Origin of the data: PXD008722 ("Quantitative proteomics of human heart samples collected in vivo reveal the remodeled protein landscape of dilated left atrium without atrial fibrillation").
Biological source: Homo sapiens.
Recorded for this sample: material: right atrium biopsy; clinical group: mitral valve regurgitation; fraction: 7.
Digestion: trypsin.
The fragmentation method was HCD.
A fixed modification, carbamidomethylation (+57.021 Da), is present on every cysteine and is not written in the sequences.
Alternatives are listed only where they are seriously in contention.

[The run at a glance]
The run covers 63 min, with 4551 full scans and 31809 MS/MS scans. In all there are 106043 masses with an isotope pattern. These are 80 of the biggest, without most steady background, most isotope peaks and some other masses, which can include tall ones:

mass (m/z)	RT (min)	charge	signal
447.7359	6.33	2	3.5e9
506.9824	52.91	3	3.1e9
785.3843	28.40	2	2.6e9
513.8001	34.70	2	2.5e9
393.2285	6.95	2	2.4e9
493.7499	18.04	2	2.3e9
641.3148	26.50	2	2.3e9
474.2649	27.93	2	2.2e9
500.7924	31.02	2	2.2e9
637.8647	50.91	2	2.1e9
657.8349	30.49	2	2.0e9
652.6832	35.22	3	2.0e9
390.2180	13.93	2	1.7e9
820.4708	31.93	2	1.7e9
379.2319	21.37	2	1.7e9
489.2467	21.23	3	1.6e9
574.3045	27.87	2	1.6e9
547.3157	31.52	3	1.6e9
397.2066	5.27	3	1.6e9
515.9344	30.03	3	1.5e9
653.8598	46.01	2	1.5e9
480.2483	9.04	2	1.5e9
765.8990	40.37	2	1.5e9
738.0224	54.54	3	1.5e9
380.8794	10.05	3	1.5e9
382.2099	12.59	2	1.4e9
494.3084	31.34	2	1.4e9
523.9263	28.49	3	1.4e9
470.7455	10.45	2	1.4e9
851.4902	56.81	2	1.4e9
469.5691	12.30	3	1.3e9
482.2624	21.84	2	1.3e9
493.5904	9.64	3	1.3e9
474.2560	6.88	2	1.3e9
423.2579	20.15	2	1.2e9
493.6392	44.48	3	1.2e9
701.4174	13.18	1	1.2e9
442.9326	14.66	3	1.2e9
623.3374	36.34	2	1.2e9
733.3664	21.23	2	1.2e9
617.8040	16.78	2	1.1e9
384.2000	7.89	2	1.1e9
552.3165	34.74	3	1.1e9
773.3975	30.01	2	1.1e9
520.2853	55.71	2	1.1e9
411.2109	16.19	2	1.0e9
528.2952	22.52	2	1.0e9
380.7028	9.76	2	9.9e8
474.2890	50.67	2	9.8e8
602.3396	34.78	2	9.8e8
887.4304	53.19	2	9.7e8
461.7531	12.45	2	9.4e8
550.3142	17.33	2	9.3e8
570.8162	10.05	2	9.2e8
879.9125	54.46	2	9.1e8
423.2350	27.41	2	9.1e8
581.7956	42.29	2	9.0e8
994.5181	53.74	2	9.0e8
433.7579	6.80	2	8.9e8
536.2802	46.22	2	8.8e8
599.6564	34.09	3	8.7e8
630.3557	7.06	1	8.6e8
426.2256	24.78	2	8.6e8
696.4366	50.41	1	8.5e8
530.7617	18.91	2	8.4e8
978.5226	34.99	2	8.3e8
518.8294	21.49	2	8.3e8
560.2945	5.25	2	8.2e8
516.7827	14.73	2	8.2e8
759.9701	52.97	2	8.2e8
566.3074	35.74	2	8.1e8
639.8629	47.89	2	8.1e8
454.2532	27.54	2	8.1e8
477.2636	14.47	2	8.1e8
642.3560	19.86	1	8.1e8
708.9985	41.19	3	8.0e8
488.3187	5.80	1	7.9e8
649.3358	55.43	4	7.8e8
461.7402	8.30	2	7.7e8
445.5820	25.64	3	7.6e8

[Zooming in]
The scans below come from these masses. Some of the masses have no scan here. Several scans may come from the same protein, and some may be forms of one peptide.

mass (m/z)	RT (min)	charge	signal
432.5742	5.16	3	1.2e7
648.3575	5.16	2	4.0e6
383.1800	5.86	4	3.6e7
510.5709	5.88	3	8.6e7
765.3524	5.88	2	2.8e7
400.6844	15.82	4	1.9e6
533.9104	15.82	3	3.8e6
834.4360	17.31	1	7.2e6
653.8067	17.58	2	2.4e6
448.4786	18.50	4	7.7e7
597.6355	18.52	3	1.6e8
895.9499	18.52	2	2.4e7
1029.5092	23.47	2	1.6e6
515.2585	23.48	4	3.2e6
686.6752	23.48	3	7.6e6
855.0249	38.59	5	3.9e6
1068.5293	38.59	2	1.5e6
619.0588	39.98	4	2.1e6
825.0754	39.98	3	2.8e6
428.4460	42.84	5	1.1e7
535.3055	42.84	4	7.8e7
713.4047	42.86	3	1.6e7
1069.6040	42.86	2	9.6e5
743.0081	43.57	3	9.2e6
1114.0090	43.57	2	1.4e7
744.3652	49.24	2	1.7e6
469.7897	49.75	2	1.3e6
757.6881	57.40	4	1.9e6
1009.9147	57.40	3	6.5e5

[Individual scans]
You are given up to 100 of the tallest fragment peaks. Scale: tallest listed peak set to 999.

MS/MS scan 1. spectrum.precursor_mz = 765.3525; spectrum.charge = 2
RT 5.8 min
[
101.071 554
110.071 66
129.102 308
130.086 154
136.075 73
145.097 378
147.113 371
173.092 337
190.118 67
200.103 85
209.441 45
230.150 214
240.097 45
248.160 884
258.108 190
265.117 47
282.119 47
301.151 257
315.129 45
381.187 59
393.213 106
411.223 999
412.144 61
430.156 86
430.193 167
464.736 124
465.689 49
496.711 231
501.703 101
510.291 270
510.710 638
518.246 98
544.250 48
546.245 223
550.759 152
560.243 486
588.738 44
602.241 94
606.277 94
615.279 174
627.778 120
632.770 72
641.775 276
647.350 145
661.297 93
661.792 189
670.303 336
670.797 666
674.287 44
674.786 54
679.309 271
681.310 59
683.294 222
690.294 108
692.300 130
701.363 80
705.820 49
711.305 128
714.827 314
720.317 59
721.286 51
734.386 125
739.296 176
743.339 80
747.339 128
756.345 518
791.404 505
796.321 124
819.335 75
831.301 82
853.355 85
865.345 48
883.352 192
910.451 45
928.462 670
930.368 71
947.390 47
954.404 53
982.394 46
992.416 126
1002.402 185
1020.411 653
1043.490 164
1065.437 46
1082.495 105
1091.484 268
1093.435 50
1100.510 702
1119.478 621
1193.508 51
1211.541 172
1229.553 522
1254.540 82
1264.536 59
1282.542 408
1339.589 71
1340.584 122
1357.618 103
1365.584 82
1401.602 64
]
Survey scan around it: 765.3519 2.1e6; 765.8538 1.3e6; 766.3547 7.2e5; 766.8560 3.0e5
Rank 1: TAQEGDHGSHVYTK
Reliability: high
Source protein: Alpha-2-macroglobulin (A2M, P01023)
Fragment matches: Imm-Q = 101.07; Imm-H = 110.07; y1-H2O = 129.10; y1-NH3 = 130.09; Imm-Y = 136.08; a2 = 145.10; y1 = 147.11; b2 = 173.09; int AQ = 200.10; y2-H2O = 230.15; int QE-H2O = 240.10; y2 = 248.16; int QE = 258.11; int YT = 265.12; int HGS = 282.12; b3 = 301.15; int QEG = 315.13; int GSHV = 381.19; y3-H2O = 393.21; y3 = 411.22; int QEGD = 430.16; b4 = 430.19; y8 2+ = 464.74; b10-H2O 2+ = 501.70; y4 = 510.29; b10 2+ = 510.71; y10 2+ = 550.76; b11 2+ = 560.24; b6 = 602.24; y11-H2O 2+ = 606.28; y11 2+ = 615.28; b12-H2O 2+ = 632.77; b12 2+ = 641.78; y5 = 647.35; y12-H2O 2+ = 670.30; y12-NH3 2+ = 670.80; y12 2+ = 679.31; b13-H2O 2+ = 683.29; b13 2+ = 692.30; y13-H2O 2+ = 705.82; a7 = 711.31; y13 2+ = 714.83; b7-H2O = 721.29; y6 = 734.39; b7 = 739.30; precursor-H2O 2+ = 756.35; y7 = 791.40; b8 = 796.32; b9-H2O = 865.35; b9 = 883.35; y8-H2O = 910.45; y8 = 928.46; a10 = 992.42; b10-H2O = 1002.40; b10 = 1020.41; y9 = 1043.49; y10-H2O = 1082.50; a11 = 1091.48; y10 = 1100.51; b11 = 1119.48; y11-H2O = 1211.54; y11 = 1229.55; a12 = 1254.54; b12-H2O = 1264.54; b12 = 1282.54; y12-H2O = 1339.59; y12-NH3 = 1340.58; y12 = 1357.62; b13-H2O = 1365.58

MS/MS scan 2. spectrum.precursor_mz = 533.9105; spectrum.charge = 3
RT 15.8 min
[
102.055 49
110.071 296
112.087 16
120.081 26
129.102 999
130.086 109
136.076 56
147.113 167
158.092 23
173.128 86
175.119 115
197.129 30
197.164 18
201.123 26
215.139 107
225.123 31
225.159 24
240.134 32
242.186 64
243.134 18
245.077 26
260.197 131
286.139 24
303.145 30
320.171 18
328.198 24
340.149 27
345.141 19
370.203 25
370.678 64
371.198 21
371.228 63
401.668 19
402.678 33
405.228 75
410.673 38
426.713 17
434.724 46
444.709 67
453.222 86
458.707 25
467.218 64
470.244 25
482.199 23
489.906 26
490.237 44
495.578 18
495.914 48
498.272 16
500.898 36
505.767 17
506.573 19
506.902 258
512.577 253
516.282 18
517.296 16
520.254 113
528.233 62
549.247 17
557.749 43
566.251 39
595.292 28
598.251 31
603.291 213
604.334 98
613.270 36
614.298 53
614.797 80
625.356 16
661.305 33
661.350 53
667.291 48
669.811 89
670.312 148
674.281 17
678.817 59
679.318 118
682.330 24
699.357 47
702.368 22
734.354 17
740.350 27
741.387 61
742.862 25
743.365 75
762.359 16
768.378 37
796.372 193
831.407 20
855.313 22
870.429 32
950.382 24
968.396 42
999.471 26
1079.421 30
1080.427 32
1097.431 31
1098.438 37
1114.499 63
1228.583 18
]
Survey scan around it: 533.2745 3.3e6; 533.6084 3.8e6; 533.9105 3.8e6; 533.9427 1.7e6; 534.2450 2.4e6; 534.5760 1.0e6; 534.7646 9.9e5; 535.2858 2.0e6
Rank 1: YRFQSNHM[Oxidation]DMVR
Reliability: high
Source protein: 5-formyltetrahydrofolate cyclo-ligase (MTHFS, P49914)
Fragment matches: Imm-H = 110.07; Imm-R-NH3 = 112.09; Imm-F = 120.08; Imm-Y = 136.08; y1-NH3 = 158.09; y1 = 175.12; b2-NH3 = 303.15; b2 = 320.17; y6-CH4SO 2+ = 370.68; y6 2+ = 402.68; y3 = 405.23; b7-NH3 2+ = 458.71; b7 2+ = 467.22; precursor-CH4SO 3+ = 512.58; y4 = 520.25; precursor-NH3 3+ = 528.23; b4 = 595.29; b9 2+ = 598.25; y5-CH4SO = 603.29; y5 = 667.29; b5 = 682.33; y6-CH4SO = 740.35; a6 = 768.38; b6 = 796.37
Probable second peptide in the scan: LKELDEEHSQELK (3+), giving y1 = 147.11; b2 = 242.19; y2 = 260.20; b3 = 371.23; y4 = 517.30; y5 = 604.33; y6 = 741.39; y7 = 870.43; y8 = 999.47; y9 = 1114.50

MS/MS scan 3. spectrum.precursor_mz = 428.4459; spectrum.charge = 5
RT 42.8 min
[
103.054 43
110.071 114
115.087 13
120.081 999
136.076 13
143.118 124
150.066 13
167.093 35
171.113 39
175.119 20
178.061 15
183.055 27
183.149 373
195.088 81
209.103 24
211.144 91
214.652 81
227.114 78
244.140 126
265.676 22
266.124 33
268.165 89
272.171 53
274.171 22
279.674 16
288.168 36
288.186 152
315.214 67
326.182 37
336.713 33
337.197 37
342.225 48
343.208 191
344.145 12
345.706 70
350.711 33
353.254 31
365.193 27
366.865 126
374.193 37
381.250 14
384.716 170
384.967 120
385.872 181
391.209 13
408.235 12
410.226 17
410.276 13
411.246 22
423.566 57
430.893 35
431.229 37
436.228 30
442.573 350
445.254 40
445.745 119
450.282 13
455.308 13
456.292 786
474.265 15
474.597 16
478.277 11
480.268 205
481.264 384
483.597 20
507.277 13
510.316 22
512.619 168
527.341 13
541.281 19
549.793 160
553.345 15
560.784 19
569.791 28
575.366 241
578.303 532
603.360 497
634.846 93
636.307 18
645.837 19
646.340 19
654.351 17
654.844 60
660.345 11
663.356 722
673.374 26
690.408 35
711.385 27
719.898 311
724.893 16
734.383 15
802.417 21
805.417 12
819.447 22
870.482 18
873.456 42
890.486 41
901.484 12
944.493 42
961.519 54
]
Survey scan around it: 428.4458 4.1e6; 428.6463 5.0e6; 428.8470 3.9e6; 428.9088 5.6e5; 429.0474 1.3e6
Rank 1: SRVLFPLGLGHAAEYVRPR
Reliability: high
Source protein: Ubiquinone biosynthesis monooxygenase COQ6, mitochondrial (COQ6, Q9Y2Z9)
Fragment matches: Imm-H = 110.07; Imm-F = 120.08; Imm-Y = 136.08; int LG-CO = 143.12; int GH-CO = 167.09; int LG = 171.11; y1 = 175.12; int PL-CO = 183.15; int GH = 195.09; int HA = 209.10; int PL = 211.14; b2-NH3 = 227.11; b2 = 244.14; int GHA = 266.12; int PLG = 268.17; y2 = 272.17; a3 = 315.21; b3-NH3 = 326.18; b3 = 343.21; y5 2+ = 345.71; b6 2+ = 350.71; int GLGH = 365.19; y9 3+ = 366.87; int PLGL = 381.25; y10 3+ = 385.87; y6 2+ = 410.23; y3-NH3 = 411.25; y11 3+ = 423.57; y12 3+ = 442.57; y7 2+ = 445.75; b4 = 456.29; y13 3+ = 480.27; y8 2+ = 481.26; y4-NH3 = 510.32; y14 3+ = 512.62; y4 = 527.34; y9-NH3 2+ = 541.28; y9 2+ = 549.79; y10-NH3 2+ = 569.79; a5 = 575.37; y10 2+ = 578.30; b5 = 603.36; y11 2+ = 634.85; y12-H2O 2+ = 654.35; y12-NH3 2+ = 654.84; y12 2+ = 663.36; y5-NH3 = 673.37; y5 = 690.41; y13-NH3 2+ = 711.39; y13 2+ = 719.90; y6-NH3 = 802.42; y6 = 819.45; y7-NH3 = 873.46; y7 = 890.49; y8-NH3 = 944.49; y8 = 961.52

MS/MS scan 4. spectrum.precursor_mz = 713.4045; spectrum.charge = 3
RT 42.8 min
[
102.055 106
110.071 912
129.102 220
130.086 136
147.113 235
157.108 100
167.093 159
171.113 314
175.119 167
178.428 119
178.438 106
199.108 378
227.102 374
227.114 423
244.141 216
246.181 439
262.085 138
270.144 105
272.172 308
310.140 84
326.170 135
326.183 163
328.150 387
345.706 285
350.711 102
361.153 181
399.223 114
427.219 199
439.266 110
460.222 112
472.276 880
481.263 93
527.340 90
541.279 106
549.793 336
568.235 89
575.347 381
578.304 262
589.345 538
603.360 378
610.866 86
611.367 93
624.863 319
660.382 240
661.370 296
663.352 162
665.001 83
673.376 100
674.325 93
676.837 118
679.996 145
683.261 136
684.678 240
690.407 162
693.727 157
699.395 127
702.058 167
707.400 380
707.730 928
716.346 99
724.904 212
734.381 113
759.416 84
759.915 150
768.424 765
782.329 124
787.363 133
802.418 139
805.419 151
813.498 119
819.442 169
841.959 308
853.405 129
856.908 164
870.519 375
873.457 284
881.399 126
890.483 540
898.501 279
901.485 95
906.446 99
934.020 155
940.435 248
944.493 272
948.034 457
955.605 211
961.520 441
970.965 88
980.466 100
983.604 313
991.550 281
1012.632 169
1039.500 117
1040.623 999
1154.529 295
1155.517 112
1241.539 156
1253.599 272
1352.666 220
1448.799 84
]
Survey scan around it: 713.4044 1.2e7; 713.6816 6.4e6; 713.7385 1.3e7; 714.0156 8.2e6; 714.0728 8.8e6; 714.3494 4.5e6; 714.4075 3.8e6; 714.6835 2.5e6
The same neutral mass as scan 3, in a different charge state and at about the same time. The peaks in common include scan 3's y5 2+, y6, y7, y8, y8 2+, y9 2+, y10 2+ and y12 2+.
Rank 1: SRVLFPLGLGHAAEYVRPR
Reliability: high
Source protein: Ubiquinone biosynthesis monooxygenase COQ6, mitochondrial (COQ6, Q9Y2Z9)
Fragment matches: Imm-E = 102.06; Imm-H = 110.07; y1-H2O = 157.11; int LG = 171.11; y1 = 175.12; b2-NH3 = 227.11; b2 = 244.14; y2 = 272.17; b3-NH3 = 326.18; y5 2+ = 345.71; b6 2+ = 350.71; b4-NH3 = 439.27; y8 2+ = 481.26; y4 = 527.34; y9-NH3 2+ = 541.28; y9 2+ = 549.79; y10 2+ = 578.30; b11 2+ = 589.35; b5 = 603.36; b12 2+ = 624.86; b13 2+ = 660.38; y12 2+ = 663.35; y5-NH3 = 673.38; y5 = 690.41; precursor-H2O 3+ = 707.40; precursor-NH3 3+ = 707.73; b14 2+ = 724.90; y14-H2O 2+ = 759.42; y14-NH3 2+ = 759.92; y14 2+ = 768.42; y6-NH3 = 802.42; b7 = 813.50; y6 = 819.44; y15 2+ = 841.96; b8 = 870.52; y7-NH3 = 873.46; y7 = 890.48; y16 2+ = 898.50; b17 2+ = 934.02; y8-NH3 = 944.49; y17 2+ = 948.03; a9 = 955.61; y8 = 961.52; b9 = 983.60; a10 = 1012.63; b10 = 1040.62; b14 = 1448.80
Probable second peptide in the scan: TPEVTCVVVDVSHEDPEVK (3+), giving y1 = 147.11; b2 = 199.11; y2 = 246.18; b3 = 328.15; b4 = 427.22; y4 = 472.28; y6 = 716.35; b7 = 787.36; y7 = 853.41; y8 = 940.44; y9 = 1039.50; y10 = 1154.53; y11 = 1253.60; y12 = 1352.67

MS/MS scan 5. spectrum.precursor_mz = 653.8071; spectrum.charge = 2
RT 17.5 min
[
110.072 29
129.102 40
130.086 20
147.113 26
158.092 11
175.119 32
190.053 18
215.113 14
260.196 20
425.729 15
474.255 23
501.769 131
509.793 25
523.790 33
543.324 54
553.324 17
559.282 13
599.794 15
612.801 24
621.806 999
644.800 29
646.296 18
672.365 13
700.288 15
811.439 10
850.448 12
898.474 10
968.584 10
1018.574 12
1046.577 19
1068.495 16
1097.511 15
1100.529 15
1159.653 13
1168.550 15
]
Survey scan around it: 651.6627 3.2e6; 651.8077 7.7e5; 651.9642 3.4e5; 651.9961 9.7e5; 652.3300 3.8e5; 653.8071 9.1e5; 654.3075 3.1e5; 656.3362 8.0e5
Rank 1: [Acetyl]-M[Oxidation]DSSREPTLGR
Reliability: high
Source protein: Secretagogin (SCGN, O76038)
Fragment matches: y1-NH3 = 158.09; y1 = 175.12; b1 = 190.05; y2-NH3 = 215.11; y9 2+ = 501.77; y5 = 543.32; y10 2+ = 559.28; precursor-CH4SO 2+ = 621.81; precursor-H2O 2+ = 644.80; y6 = 672.37; b6-CH4SO = 700.29; y7-NH3 = 811.44; y8-NH3 = 898.47; b10-CH4SO = 1068.50; y10-NH3 = 1100.53

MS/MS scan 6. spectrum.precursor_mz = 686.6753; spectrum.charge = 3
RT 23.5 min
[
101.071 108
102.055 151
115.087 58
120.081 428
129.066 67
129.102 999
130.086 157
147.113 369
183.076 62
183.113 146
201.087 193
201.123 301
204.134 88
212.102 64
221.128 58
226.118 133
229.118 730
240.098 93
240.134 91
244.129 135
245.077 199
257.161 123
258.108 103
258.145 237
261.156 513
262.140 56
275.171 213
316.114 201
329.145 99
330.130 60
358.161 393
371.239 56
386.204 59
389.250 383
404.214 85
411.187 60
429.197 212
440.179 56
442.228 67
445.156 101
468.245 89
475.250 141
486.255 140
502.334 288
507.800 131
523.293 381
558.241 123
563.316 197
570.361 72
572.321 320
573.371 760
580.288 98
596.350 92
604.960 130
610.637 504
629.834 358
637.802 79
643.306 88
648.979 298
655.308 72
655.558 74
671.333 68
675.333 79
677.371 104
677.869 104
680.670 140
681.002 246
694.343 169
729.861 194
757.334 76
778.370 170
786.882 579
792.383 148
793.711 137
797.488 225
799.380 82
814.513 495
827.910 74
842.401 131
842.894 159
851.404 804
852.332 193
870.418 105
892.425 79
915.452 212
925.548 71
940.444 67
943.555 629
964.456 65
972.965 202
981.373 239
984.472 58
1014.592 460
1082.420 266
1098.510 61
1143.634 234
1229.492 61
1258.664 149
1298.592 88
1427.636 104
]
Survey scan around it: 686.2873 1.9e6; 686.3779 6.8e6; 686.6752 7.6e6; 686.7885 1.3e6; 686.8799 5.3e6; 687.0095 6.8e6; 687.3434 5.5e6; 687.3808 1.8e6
Rank 1: LDKENALDRAEQAEAEQK
Reliability: high
Source protein: Tropomyosin alpha-3 chain (TPM3, P06753)
Fragment matches: Imm-Q = 101.07; Imm-E = 102.06; y1-H2O = 129.10; y1-NH3 = 130.09; y1 = 147.11; a2 = 201.12; b2 = 229.12; y2-H2O = 257.16; y2-NH3 = 258.15; y2 = 275.17; int AEQ = 329.15; int EAE = 330.13; y3-H2O = 386.20; y3 = 404.21; b4-H2O = 468.25; y4 = 475.25; b4 = 486.26; y10 2+ = 580.29; y16 3+ = 610.64; y11 2+ = 637.80; y17 3+ = 648.98; b6 = 671.33; y6 = 675.33; precursor-H2O 3+ = 680.67; precursor-NH3 3+ = 681.00; y12 2+ = 694.34; y13 2+ = 729.86; y14-NH3 2+ = 778.37; y14 2+ = 786.88; b14 2+ = 792.38; b15 2+ = 827.91; y15-H2O 2+ = 842.40; y15-NH3 2+ = 842.89; y15 2+ = 851.40; b16 2+ = 892.43; y16 2+ = 915.45; y17-NH3 2+ = 964.46; y17 2+ = 972.97

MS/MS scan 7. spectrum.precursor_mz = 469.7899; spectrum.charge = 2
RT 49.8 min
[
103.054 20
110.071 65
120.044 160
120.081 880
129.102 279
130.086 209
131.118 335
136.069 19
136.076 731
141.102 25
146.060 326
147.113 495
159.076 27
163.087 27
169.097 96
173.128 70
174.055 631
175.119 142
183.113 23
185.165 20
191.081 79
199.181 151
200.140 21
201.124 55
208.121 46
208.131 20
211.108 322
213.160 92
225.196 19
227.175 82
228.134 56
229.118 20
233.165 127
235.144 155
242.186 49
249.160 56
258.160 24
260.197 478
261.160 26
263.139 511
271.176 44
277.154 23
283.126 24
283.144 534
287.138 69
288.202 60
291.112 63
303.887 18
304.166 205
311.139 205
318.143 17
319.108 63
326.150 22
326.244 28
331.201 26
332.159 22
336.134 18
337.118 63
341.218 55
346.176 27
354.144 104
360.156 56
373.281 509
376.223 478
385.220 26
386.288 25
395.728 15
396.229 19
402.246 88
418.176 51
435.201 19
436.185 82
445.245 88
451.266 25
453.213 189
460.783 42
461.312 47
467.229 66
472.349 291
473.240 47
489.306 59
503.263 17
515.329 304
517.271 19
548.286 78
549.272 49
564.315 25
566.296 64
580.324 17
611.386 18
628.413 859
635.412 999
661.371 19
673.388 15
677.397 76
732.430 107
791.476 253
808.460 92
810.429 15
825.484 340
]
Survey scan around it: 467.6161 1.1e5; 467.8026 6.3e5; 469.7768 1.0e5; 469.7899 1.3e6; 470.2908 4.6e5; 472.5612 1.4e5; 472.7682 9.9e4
Rank 1: LW[Trp->Kynurenin]YVLLK
Reliability: fairly high
Source protein: Large ribosomal subunit protein uL29m (MRPL47, Q9HD33)
Fragment matches: y1-H2O = 129.10; y1-NH3 = 130.09; Imm-Y = 136.08; y1 = 147.11; y2-H2O = 242.19; y2 = 260.20; b2 = 304.17; int VLL = 326.24; y3 = 373.28; int YVL = 376.22; int W[Trp->Kynurenin]YV = 453.21; precursor-H2O 2+ = 460.78; b3 = 467.23; y4 = 472.35; int YVLL = 489.31; b4-H2O = 548.29; b4 = 566.30; y5 = 635.41; b5-H2O = 661.37; y6-NH3 = 808.46; y6 = 825.48

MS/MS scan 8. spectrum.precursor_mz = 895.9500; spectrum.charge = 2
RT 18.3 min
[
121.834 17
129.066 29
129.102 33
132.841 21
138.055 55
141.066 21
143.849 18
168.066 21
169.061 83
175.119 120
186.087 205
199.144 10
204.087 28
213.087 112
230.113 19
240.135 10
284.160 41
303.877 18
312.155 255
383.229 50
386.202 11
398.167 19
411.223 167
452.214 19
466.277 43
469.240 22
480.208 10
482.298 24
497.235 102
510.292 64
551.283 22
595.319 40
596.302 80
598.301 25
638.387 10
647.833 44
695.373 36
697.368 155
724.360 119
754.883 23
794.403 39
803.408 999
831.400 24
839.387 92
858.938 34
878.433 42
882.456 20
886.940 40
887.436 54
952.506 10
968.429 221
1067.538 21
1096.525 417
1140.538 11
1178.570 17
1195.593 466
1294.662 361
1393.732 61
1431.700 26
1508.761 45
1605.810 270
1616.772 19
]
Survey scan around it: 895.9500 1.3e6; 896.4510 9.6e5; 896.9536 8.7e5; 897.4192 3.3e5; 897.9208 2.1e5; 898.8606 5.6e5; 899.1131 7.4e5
Rank 1: GQPDVVVKEDEEYKR
Reliability: high
Source protein: Acetyl-CoA acetyltransferase, mitochondrial (ACAT1, P24752)
Fragment matches: b2-NH3 = 169.06; y1 = 175.12; b2 = 186.09; int VV = 199.14; int PD = 213.09; int PDV = 312.16; b4 = 398.17; int PDVV = 411.22; y3 = 466.28; a5 = 469.24; b5-NH3 = 480.21; b5 = 497.24; int PDVVV = 510.29; y4 = 595.32; b6 = 596.30; y9 2+ = 598.30; int PDVVVK = 638.39; y10 2+ = 647.83; b7 = 695.37; y11 2+ = 697.37; y5 = 724.36; y12 2+ = 754.88; y13-H2O 2+ = 794.40; y13 2+ = 803.41; y6 = 839.39; precursor-H2O 2+ = 886.94; precursor-NH3 2+ = 887.44; b9 = 952.51; y7 = 968.43; b10 = 1067.54; y8 = 1096.53; b11-H2O = 1178.57; y9 = 1195.59; y10 = 1294.66; y11 = 1393.73; y12 = 1508.76; y13 = 1605.81; b14 = 1616.77

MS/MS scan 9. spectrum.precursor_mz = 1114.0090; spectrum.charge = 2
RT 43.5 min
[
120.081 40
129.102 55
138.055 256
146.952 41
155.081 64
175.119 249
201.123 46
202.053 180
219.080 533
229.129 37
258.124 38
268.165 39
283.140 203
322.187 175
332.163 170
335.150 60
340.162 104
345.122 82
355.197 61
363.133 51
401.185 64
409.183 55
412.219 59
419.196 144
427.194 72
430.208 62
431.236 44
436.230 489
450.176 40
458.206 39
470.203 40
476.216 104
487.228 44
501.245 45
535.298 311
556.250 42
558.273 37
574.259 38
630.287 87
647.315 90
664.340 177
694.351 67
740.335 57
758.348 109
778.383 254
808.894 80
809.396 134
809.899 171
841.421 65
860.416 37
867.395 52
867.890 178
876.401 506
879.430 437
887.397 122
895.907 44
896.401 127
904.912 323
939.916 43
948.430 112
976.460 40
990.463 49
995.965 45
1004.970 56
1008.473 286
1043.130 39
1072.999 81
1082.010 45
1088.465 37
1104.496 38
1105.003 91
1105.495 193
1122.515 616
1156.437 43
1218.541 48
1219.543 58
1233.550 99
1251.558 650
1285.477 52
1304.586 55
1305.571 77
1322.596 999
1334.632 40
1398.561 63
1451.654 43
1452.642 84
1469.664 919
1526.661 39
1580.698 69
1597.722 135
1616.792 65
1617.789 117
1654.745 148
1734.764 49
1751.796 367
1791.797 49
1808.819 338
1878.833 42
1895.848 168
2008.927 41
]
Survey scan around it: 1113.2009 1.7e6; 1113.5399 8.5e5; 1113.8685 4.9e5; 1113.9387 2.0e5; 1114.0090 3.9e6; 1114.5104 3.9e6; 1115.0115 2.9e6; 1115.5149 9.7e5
Rank 1: AM[Oxidation]LSGPGQFAENETNEVNFR
Reliability: high
Source protein: Elongin-C (ELOC, Q15369)
Fragment matches: Imm-F = 120.08; b2-CH4SO = 155.08; y1 = 175.12; int LS = 201.12; b2 = 219.08; b3-CH4SO = 268.17; int PGQ = 283.14; y2 = 322.19; b3 = 332.16; int GPGQ = 340.16; b4-CH4SO = 355.20; b4-H2O = 401.19; b5-CH4SO = 412.22; b4 = 419.20; int PGQF = 430.21; y3 = 436.23; b5-H2O = 458.21; b5 = 476.22; int PGQFA = 501.25; y4 = 535.30; b7 = 630.29; y5-NH3 = 647.32; y5 = 664.34; b8-CH4SO = 694.35; b8-H2O = 740.34; b8 = 758.35; y6 = 778.38; b9-CH4SO = 841.42; y15-H2O 2+ = 867.40; y15-NH3 2+ = 867.89; y15 2+ = 876.40; y7 = 879.43; y16-H2O 2+ = 895.91; y16-NH3 2+ = 896.40; y16 2+ = 904.91; y17-NH3 2+ = 939.92; y17 2+ = 948.43; b10 = 976.46; y8-H2O = 990.46; y18-H2O 2+ = 995.97; y18 2+ = 1004.97; y8 = 1008.47; precursor-CH4SO 2+ = 1082.01; b11-NH3 = 1088.47; y9-H2O = 1104.50; precursor-H2O 2+ = 1105.00; b11 = 1105.50; y9 = 1122.52; b12 = 1219.54; y10-H2O = 1233.55; y10 = 1251.56; y11-H2O = 1304.59; y11-NH3 = 1305.57; y11 = 1322.60; y12-H2O = 1451.65; y12-NH3 = 1452.64; y12 = 1469.66; y13-NH3 = 1580.70; y13 = 1597.72; y14 = 1654.75; y15-NH3 = 1734.76; y15 = 1751.80; b17 = 1791.80; y16 = 1808.82; y17-NH3 = 1878.83; y17 = 1895.85; y18 = 2008.93

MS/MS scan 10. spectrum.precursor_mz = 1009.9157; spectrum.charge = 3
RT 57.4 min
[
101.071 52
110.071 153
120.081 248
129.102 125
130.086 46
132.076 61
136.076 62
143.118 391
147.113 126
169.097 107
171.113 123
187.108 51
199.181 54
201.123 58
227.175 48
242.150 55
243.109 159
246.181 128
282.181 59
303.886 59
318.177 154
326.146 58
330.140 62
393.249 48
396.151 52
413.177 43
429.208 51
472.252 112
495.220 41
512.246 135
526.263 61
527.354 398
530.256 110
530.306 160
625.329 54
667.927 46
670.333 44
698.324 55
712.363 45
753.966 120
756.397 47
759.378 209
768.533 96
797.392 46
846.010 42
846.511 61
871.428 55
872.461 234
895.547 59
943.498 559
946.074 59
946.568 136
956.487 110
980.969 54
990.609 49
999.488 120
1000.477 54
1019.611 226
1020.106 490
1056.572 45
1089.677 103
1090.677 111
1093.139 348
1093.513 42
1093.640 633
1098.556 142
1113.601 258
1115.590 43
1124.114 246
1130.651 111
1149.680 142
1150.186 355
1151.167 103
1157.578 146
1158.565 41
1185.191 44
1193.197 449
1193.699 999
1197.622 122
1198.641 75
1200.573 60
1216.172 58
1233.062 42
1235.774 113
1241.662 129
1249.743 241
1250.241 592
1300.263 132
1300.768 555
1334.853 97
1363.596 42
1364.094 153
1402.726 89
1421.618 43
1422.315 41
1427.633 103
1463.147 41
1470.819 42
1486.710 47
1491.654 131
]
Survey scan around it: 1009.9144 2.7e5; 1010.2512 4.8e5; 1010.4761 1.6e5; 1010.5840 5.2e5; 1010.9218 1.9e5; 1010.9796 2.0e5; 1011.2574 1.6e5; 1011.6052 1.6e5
Rank 1: VSNQTLSLFFTVLQDVPVRDLKPAIVK
Reliability: high
Source protein: Alpha-2-macroglobulin (A2M, P01023)
Fragment matches: Imm-Q = 101.07; Imm-F = 120.08; y1-H2O = 129.10; y1-NH3 = 130.09; y1 = 147.11; b2-H2O = 169.10; b2 = 187.11; y2 = 246.18; int PAI = 282.18; int SNQ = 330.14; b4 = 429.21; b5-H2O = 512.25; y5 = 527.35; b5 = 530.26; b6-H2O = 625.33; y12 2+ = 667.93; b7-H2O = 712.36; y7 = 768.53; y15 2+ = 846.01; y15 2+ isotope = 846.51; y16 2+ = 895.55; y17 2+ = 946.07; y18 2+ = 1019.61; y18 2+ isotope = 1020.11; y19 2+ = 1093.14; y19 2+ isotope = 1093.64; y20 2+ = 1149.68; y20 2+ isotope = 1150.19; y21 2+ = 1193.20; y21 2+ isotope = 1193.70; y11 = 1235.77; y22 2+ = 1249.74; y22 2+ isotope = 1250.24; y23 2+ = 1300.26; y12 = 1334.85

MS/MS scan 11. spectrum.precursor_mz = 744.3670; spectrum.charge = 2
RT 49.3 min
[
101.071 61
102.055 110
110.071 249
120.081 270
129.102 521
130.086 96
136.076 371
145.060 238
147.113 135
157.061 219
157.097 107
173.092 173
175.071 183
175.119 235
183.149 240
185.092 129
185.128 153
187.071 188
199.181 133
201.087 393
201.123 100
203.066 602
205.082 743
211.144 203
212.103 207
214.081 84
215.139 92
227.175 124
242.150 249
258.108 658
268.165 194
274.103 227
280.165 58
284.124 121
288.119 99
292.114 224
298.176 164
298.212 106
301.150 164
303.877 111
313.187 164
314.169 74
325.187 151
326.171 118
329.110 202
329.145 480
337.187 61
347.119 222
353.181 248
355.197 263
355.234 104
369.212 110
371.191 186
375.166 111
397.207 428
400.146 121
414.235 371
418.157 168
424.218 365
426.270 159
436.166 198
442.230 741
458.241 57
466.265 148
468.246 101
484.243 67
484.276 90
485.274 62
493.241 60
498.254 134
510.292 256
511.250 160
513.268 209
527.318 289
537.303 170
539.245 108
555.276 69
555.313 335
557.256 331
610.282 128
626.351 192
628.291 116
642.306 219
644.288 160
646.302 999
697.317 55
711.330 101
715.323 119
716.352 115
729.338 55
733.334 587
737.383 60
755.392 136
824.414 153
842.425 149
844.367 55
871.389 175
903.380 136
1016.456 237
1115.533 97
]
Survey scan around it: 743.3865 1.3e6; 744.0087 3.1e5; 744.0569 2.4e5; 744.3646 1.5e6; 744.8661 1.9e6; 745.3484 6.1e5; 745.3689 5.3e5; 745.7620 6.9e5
Rank 1: AEGALLAESPLGSSDA
Reliability: high
Source protein: C-type lectin domain family 14 member A (CLEC14A, Q86T13)
Fragment matches: Imm-E = 102.06; a2 = 173.09; y2-H2O = 187.07; b2 = 201.09; y2 = 205.08; int GAL = 242.15; b3 = 258.11; int PLG = 268.17; y3-H2O = 274.10; int SPL-H2O = 280.17; int AES = 288.12; y3 = 292.11; int SPL = 298.18; int ALL = 298.21; a4 = 301.15; int LAE = 314.17; b4 = 329.15; int GSSD = 347.12; int SPLG = 355.20; int GALL = 355.23; int EGAL = 371.19; a5 = 414.24; y5-H2O = 418.16; b5-H2O = 424.22; y5 = 436.17; b5 = 442.23; a6 = 527.32; b6-H2O = 537.30; b6 = 555.31; int PLGSSD = 557.26; b7 = 626.35; y7-H2O = 628.29; y7 = 646.30; y8-H2O = 715.32; y8 = 733.33; b8-H2O = 737.38; b8 = 755.39; b9-H2O = 824.41; b9 = 842.43; y9-H2O = 844.37

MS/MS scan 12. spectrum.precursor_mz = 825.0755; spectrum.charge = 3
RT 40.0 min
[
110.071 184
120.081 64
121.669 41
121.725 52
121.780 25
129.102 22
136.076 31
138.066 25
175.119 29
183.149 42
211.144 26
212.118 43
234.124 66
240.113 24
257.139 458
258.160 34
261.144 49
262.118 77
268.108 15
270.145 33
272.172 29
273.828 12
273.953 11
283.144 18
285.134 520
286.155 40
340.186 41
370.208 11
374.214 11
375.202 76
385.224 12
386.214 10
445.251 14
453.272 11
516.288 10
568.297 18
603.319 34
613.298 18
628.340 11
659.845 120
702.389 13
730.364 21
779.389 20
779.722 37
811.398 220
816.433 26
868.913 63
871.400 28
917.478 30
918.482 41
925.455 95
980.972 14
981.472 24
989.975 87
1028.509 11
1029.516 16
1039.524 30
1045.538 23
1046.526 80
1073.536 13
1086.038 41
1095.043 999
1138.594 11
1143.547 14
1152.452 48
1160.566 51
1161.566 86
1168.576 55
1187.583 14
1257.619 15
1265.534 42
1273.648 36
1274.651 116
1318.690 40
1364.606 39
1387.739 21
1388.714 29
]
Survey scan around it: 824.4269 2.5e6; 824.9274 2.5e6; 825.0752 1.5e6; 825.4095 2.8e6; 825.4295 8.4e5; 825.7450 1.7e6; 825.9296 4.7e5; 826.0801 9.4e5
Rank 1: HFPIEIDSTDYVSSGPSVRNPR
Reliability: high
Source protein: Small ribosomal subunit protein mS35 (MRPS35, P82673)
Fragment matches: Imm-H = 110.07; Imm-F = 120.08; Imm-Y = 136.08; y1 = 175.12; int PI-CO = 183.15; int PI = 211.14; a2 = 257.14; y2 = 272.17; b2 = 285.13; int PIE = 340.19; y3 = 386.21; int PIEI = 453.27; int PIEID = 568.30; y12 2+ = 659.85; y20 3+ = 730.36; y21 3+ = 779.39; y21 3+ isotope = 779.72; y15 2+ = 811.40; y16 2+ = 868.91; y17 2+ = 925.46; y18-H2O 2+ = 980.97; y18-H2O 2+ isotope = 981.47; y18 2+ = 989.98; y10-NH3 = 1039.52; y19 2+ = 1046.53; y20-H2O 2+ = 1086.04; y20 2+ = 1095.04; y11-NH3 = 1138.59; y21 2+ = 1168.58; y12 = 1318.69
Probable second peptide in the scan: NFILDQTNVSAAAQR (2+), giving b2 = 262.12; y3 = 374.21; b3 = 375.20; y4 = 445.25; y5 = 516.29; y6 = 603.32; y7 = 702.39; y8 = 816.43; y9 = 917.48; y10 = 1045.54; y11 = 1160.57; y12 = 1273.65

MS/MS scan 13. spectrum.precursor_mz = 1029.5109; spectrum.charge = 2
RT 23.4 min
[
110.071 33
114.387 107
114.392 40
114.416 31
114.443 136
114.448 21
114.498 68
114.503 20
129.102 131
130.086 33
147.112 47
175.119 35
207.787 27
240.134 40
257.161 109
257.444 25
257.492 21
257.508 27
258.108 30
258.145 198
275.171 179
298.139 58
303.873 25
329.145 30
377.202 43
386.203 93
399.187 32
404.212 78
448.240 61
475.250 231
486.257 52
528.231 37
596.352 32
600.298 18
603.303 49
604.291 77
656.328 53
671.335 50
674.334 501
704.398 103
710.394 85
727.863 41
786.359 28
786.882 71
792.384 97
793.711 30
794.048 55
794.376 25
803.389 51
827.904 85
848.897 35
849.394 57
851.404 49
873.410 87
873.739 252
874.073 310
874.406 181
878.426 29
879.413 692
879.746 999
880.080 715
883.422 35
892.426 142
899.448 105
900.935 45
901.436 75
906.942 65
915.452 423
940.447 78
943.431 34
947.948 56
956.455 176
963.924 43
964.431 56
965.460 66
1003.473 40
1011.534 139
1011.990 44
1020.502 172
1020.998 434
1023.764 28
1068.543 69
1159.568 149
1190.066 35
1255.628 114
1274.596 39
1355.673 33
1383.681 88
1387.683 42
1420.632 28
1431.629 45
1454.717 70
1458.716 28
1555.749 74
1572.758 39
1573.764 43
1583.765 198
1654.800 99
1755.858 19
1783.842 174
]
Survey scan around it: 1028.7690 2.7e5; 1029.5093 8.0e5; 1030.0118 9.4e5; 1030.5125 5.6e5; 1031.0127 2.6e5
The same neutral mass as scan 6, at another charge and at about the same time. The peaks in common include scan 6's b16 2+, y1, y2, y3, y4, y14 2+, y15 2+ and y16 2+.
Rank 1: LDKENALDRAEQAEAEQK
Reliability: high
Source protein: Tropomyosin alpha-3 chain (TPM3, P06753)
Fragment matches: y1-H2O = 129.10; y1-NH3 = 130.09; y1 = 147.11; y2-H2O = 257.16; int EQ = 258.11; y2-NH3 = 258.15; y2 = 275.17; int AEQ = 329.15; y3-H2O = 386.20; y3 = 404.21; y4 = 475.25; b4 = 486.26; b5 = 600.30; y5 = 604.29; b6 = 671.34; b13 2+ = 727.86; y7-NH3 = 786.36; y14 2+ = 786.88; b14 2+ = 792.38; y7 = 803.39; b15 2+ = 827.90; y15 2+ = 851.40; b16-H2O 2+ = 883.42; b16 2+ = 892.43; b8 = 899.45; y16-NH3 2+ = 906.94; y16 2+ = 915.45; b17-NH3 2+ = 947.95; b17 2+ = 956.46; y9 = 1003.47; precursor-H2O 2+ = 1020.50; precursor-NH3 2+ = 1021.00; y10 = 1159.57; b11 = 1255.63; y11 = 1274.60; b12 = 1383.68; y12 = 1387.68; b13 = 1454.72; y13 = 1458.72; y14 = 1572.76; y14 isotope = 1573.76; b14 = 1583.77; b15 = 1654.80; a16 = 1755.86; b16 = 1783.84

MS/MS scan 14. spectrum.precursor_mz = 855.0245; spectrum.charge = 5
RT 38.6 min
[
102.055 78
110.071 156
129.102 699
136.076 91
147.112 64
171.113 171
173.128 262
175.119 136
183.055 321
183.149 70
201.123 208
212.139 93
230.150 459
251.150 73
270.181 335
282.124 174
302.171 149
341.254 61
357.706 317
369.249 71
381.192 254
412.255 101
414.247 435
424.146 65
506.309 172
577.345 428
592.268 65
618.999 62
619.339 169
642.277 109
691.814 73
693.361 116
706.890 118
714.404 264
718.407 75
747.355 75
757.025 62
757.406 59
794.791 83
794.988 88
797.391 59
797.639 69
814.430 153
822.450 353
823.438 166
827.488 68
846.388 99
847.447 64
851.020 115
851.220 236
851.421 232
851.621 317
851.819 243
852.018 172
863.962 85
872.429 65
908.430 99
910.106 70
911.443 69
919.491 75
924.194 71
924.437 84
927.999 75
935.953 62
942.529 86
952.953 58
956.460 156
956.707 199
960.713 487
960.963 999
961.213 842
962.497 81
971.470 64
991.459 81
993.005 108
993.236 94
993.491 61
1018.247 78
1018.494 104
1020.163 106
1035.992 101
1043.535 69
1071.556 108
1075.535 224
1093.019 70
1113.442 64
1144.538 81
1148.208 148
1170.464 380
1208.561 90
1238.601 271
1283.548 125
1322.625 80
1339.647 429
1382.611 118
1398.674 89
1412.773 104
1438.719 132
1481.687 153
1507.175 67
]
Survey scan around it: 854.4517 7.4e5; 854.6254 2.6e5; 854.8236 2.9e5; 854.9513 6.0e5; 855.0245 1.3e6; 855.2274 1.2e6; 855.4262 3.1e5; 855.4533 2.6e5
Rank 1: SLTKPLAENEEGEKQSEAENTEQVNKNSIEDIHAFAIR selected as M+2
Reliability: fairly high
Lower-ranked matches: SLTKPLAENEEGEKQSEAENTEQ[Deamidated]VNKNSIEDIHAFAIR selected as M+1 (very low)
Source protein: Protein FAM114A2 (FAM114A2, Q9NRY5)
Fragment matches (best match): Imm-E = 102.06; Imm-H = 110.07; a2 = 173.13; y1 = 175.12; b2 = 201.12; b3 = 302.17; y6 2+ = 357.71; b4-H2O = 412.26; y7 2+ = 414.25; y4 = 506.31; y5 = 577.35; y16 3+ = 619.00; y16 3+ isotope = 619.34; y12 2+ = 693.36; y6 = 714.40; y13 2+ = 757.41; y14 2+ = 814.43; y7 = 827.49; precursor-H2O 5+ = 851.02; precursor-NH3 5+ = 851.22; precursor-NH3 5+ isotope = 851.42; precursor-NH3 5+ 2nd isotope = 851.62; precursor-NH3 5+ 3rd isotope = 851.82; y15 2+ = 863.96; y23 3+ = 872.43; y16 2+ = 928.00; b17 2+ = 935.95; b18 2+ = 971.47; b19 2+ = 1035.99; y9 = 1071.56; b20 2+ = 1093.02; b31 3+ = 1148.21; b13 = 1398.67

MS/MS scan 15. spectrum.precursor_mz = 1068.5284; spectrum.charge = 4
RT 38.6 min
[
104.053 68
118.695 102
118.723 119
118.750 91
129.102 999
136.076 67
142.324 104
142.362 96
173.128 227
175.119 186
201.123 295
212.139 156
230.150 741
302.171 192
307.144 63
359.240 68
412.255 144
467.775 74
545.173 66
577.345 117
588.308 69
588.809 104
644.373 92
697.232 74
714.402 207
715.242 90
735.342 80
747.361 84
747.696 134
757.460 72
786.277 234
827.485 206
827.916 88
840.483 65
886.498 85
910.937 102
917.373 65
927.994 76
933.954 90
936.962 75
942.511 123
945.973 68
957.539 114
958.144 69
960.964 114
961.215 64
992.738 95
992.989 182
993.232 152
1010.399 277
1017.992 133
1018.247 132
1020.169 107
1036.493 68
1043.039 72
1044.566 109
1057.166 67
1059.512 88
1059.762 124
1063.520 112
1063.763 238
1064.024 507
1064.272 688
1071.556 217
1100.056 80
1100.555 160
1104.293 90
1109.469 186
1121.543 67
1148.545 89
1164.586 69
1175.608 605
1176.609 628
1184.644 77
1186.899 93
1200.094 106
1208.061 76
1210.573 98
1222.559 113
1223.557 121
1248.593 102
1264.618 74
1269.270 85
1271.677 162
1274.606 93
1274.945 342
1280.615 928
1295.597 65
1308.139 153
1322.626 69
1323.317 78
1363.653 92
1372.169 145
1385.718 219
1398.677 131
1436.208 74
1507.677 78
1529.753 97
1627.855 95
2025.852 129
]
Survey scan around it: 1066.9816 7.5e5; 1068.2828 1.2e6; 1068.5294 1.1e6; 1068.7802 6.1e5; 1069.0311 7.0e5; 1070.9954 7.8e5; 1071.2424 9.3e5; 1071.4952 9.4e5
Rank 1: SLTKPLAENEEGEKQSEAENTEQVNKNSIEDIHAFAIR selected as M+2
Reliability: high
Source protein: Protein FAM114A2 (FAM114A2, Q9NRY5)
Fragment matches: a2 = 173.13; y1 = 175.12; b2 = 201.12; b3 = 302.17; y3 = 359.24; b4-H2O = 412.26; y5 = 577.35; y6 = 714.40; y7 = 827.49; b15 2+ = 827.92; b8 = 840.48; y16 2+ = 927.99; y8 = 942.51; y35 4+ = 992.74; y35 4+ isotope = 992.99; y35 4+ 2nd isotope = 993.23; y36 4+ = 1017.99; y36 4+ isotope = 1018.25; y18 2+ = 1043.04; precursor-H2O 4+ = 1063.52; precursor-NH3 4+ = 1063.76; y9 = 1071.56; y19 2+ = 1100.06; y19 2+ isotope = 1100.56; y20 2+ = 1164.59; y10 = 1184.64; y31 3+ = 1186.90; y21 2+ = 1200.09; b22 2+ = 1208.06; y32 3+ = 1210.57; y22 2+ = 1264.62; y11 = 1271.68; y34 3+ = 1280.62; y23 2+ = 1308.14; y35 3+ = 1323.32; y24-NH3 2+ = 1363.65; y24 2+ = 1372.17; y12 = 1385.72; b13 = 1398.68; y25 2+ = 1436.21; y14 = 1627.86

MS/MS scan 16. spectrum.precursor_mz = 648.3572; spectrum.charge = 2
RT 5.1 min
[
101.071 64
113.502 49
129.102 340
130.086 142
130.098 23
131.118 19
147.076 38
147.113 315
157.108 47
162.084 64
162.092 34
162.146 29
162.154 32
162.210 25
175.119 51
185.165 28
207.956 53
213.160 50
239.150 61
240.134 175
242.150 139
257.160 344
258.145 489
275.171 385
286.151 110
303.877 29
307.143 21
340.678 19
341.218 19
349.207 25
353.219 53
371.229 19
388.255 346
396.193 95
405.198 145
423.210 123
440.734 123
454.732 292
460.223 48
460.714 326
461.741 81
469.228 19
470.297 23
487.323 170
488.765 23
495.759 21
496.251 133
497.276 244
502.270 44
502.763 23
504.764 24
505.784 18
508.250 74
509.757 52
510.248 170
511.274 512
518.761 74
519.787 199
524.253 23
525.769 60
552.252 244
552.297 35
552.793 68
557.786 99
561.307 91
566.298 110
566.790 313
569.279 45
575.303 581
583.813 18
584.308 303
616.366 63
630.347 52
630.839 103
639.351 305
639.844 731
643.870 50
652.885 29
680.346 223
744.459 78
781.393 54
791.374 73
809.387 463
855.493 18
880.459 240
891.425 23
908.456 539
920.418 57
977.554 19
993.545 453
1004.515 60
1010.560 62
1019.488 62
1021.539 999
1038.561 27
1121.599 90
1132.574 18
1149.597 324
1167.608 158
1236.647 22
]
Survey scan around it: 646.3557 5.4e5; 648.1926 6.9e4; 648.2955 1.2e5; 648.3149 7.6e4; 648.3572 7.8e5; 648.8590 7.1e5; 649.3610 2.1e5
Rank 1: REHEKEVLQK
Reliability: high
Source protein: Stathmin (STMN1, P16949)
Fragment matches: Imm-Q = 101.07; y1-H2O = 129.10; y1-NH3 = 130.09; y1 = 147.11; int VL-CO = 185.17; int VL = 213.16; int LQ = 242.15; y2-H2O = 257.16; y2-NH3 = 258.15; y2 = 275.17; b2 = 286.15; b5 2+ = 340.68; int VLQ = 341.22; y3-NH3 = 371.23; y3 = 388.26; b6-H2O 2+ = 396.19; b6 2+ = 405.20; b3 = 423.21; b7 2+ = 454.73; y4-NH3 = 470.30; y4 = 487.32; y8-NH3 2+ = 497.28; b8-H2O 2+ = 502.27; b8-NH3 2+ = 502.76; y8 2+ = 505.78; b8 2+ = 511.27; a4 = 524.25; b4 = 552.25; b9-H2O 2+ = 566.30; b9-NH3 2+ = 566.79; b9 2+ = 575.30; y5 = 616.37; precursor-H2O 2+ = 639.35; precursor-NH3 2+ = 639.84; b5 = 680.35; y6 = 744.46; a6 = 781.39; b6-H2O = 791.37; b6 = 809.39; y7-H2O = 855.49; a7 = 880.46; b7-NH3 = 891.43; b7 = 908.46; a8 = 993.55; b8-NH3 = 1004.52; y8 = 1010.56; b8 = 1021.54; y9-H2O = 1121.60; b9-NH3 = 1132.57; b9 = 1149.60

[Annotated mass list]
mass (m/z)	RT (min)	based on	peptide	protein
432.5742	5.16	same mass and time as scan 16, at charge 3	REHEKEVLQK	STMN1
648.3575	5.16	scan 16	REHEKEVLQK	STMN1
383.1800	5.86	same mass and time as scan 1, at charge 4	TAQEGDHGSHVYTK	A2M
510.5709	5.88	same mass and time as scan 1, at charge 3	TAQEGDHGSHVYTK	A2M
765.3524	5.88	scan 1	TAQEGDHGSHVYTK	A2M
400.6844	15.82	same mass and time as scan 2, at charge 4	YRFQSNHM[Oxidation]DMVR	MTHFS
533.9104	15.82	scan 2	YRFQSNHM[Oxidation]DMVR	MTHFS
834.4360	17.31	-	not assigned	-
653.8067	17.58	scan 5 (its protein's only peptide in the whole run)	[Acetyl]-M[Oxidation]DSSREPTLGR	SCGN (rests on one peptide)
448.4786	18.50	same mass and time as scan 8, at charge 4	GQPDVVVKEDEEYKR	ACAT1
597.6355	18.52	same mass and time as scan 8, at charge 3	GQPDVVVKEDEEYKR	ACAT1
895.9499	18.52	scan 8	GQPDVVVKEDEEYKR	ACAT1
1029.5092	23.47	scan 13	LDKENALDRAEQAEAEQK	TPM3
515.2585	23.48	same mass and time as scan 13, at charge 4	LDKENALDRAEQAEAEQK	TPM3
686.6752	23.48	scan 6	LDKENALDRAEQAEAEQK	TPM3
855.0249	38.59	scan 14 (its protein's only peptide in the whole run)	SLTKPLAENEEGEKQSEAENTEQVNKNSIEDIHAFAIR selected as M+2	FAM114A2 (rests on one peptide)
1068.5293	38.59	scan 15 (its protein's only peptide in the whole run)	SLTKPLAENEEGEKQSEAENTEQVNKNSIEDIHAFAIR selected as M+2	FAM114A2 (rests on one peptide)
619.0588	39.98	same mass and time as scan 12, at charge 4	HFPIEIDSTDYVSSGPSVRNPR	MRPS35
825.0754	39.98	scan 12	HFPIEIDSTDYVSSGPSVRNPR	MRPS35
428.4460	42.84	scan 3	SRVLFPLGLGHAAEYVRPR	COQ6
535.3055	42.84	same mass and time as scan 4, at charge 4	SRVLFPLGLGHAAEYVRPR	COQ6
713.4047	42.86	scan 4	SRVLFPLGLGHAAEYVRPR	COQ6
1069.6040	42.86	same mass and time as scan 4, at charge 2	SRVLFPLGLGHAAEYVRPR	COQ6
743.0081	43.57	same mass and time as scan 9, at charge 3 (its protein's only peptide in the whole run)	AM[Oxidation]LSGPGQFAENETNEVNFR	ELOC (rests on one peptide)
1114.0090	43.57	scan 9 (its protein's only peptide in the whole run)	AM[Oxidation]LSGPGQFAENETNEVNFR	ELOC (rests on one peptide)
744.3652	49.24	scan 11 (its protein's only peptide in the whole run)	AEGALLAESPLGSSDA	CLEC14A (rests on one peptide)
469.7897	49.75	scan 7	LW[Trp->Kynurenin]YVLLK	MRPL47
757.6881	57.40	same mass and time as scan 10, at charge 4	VSNQTLSLFFTVLQDVPVRDLKPAIVK	A2M
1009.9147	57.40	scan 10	VSNQTLSLFFTVLQDVPVRDLKPAIVK	A2M

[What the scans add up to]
- Scans 1 and 10: 2 peptides of Alpha-2-macroglobulin (A2M, P01023). These scans cover residues 1134-1147 and 1422-1448 of its 1474 residues.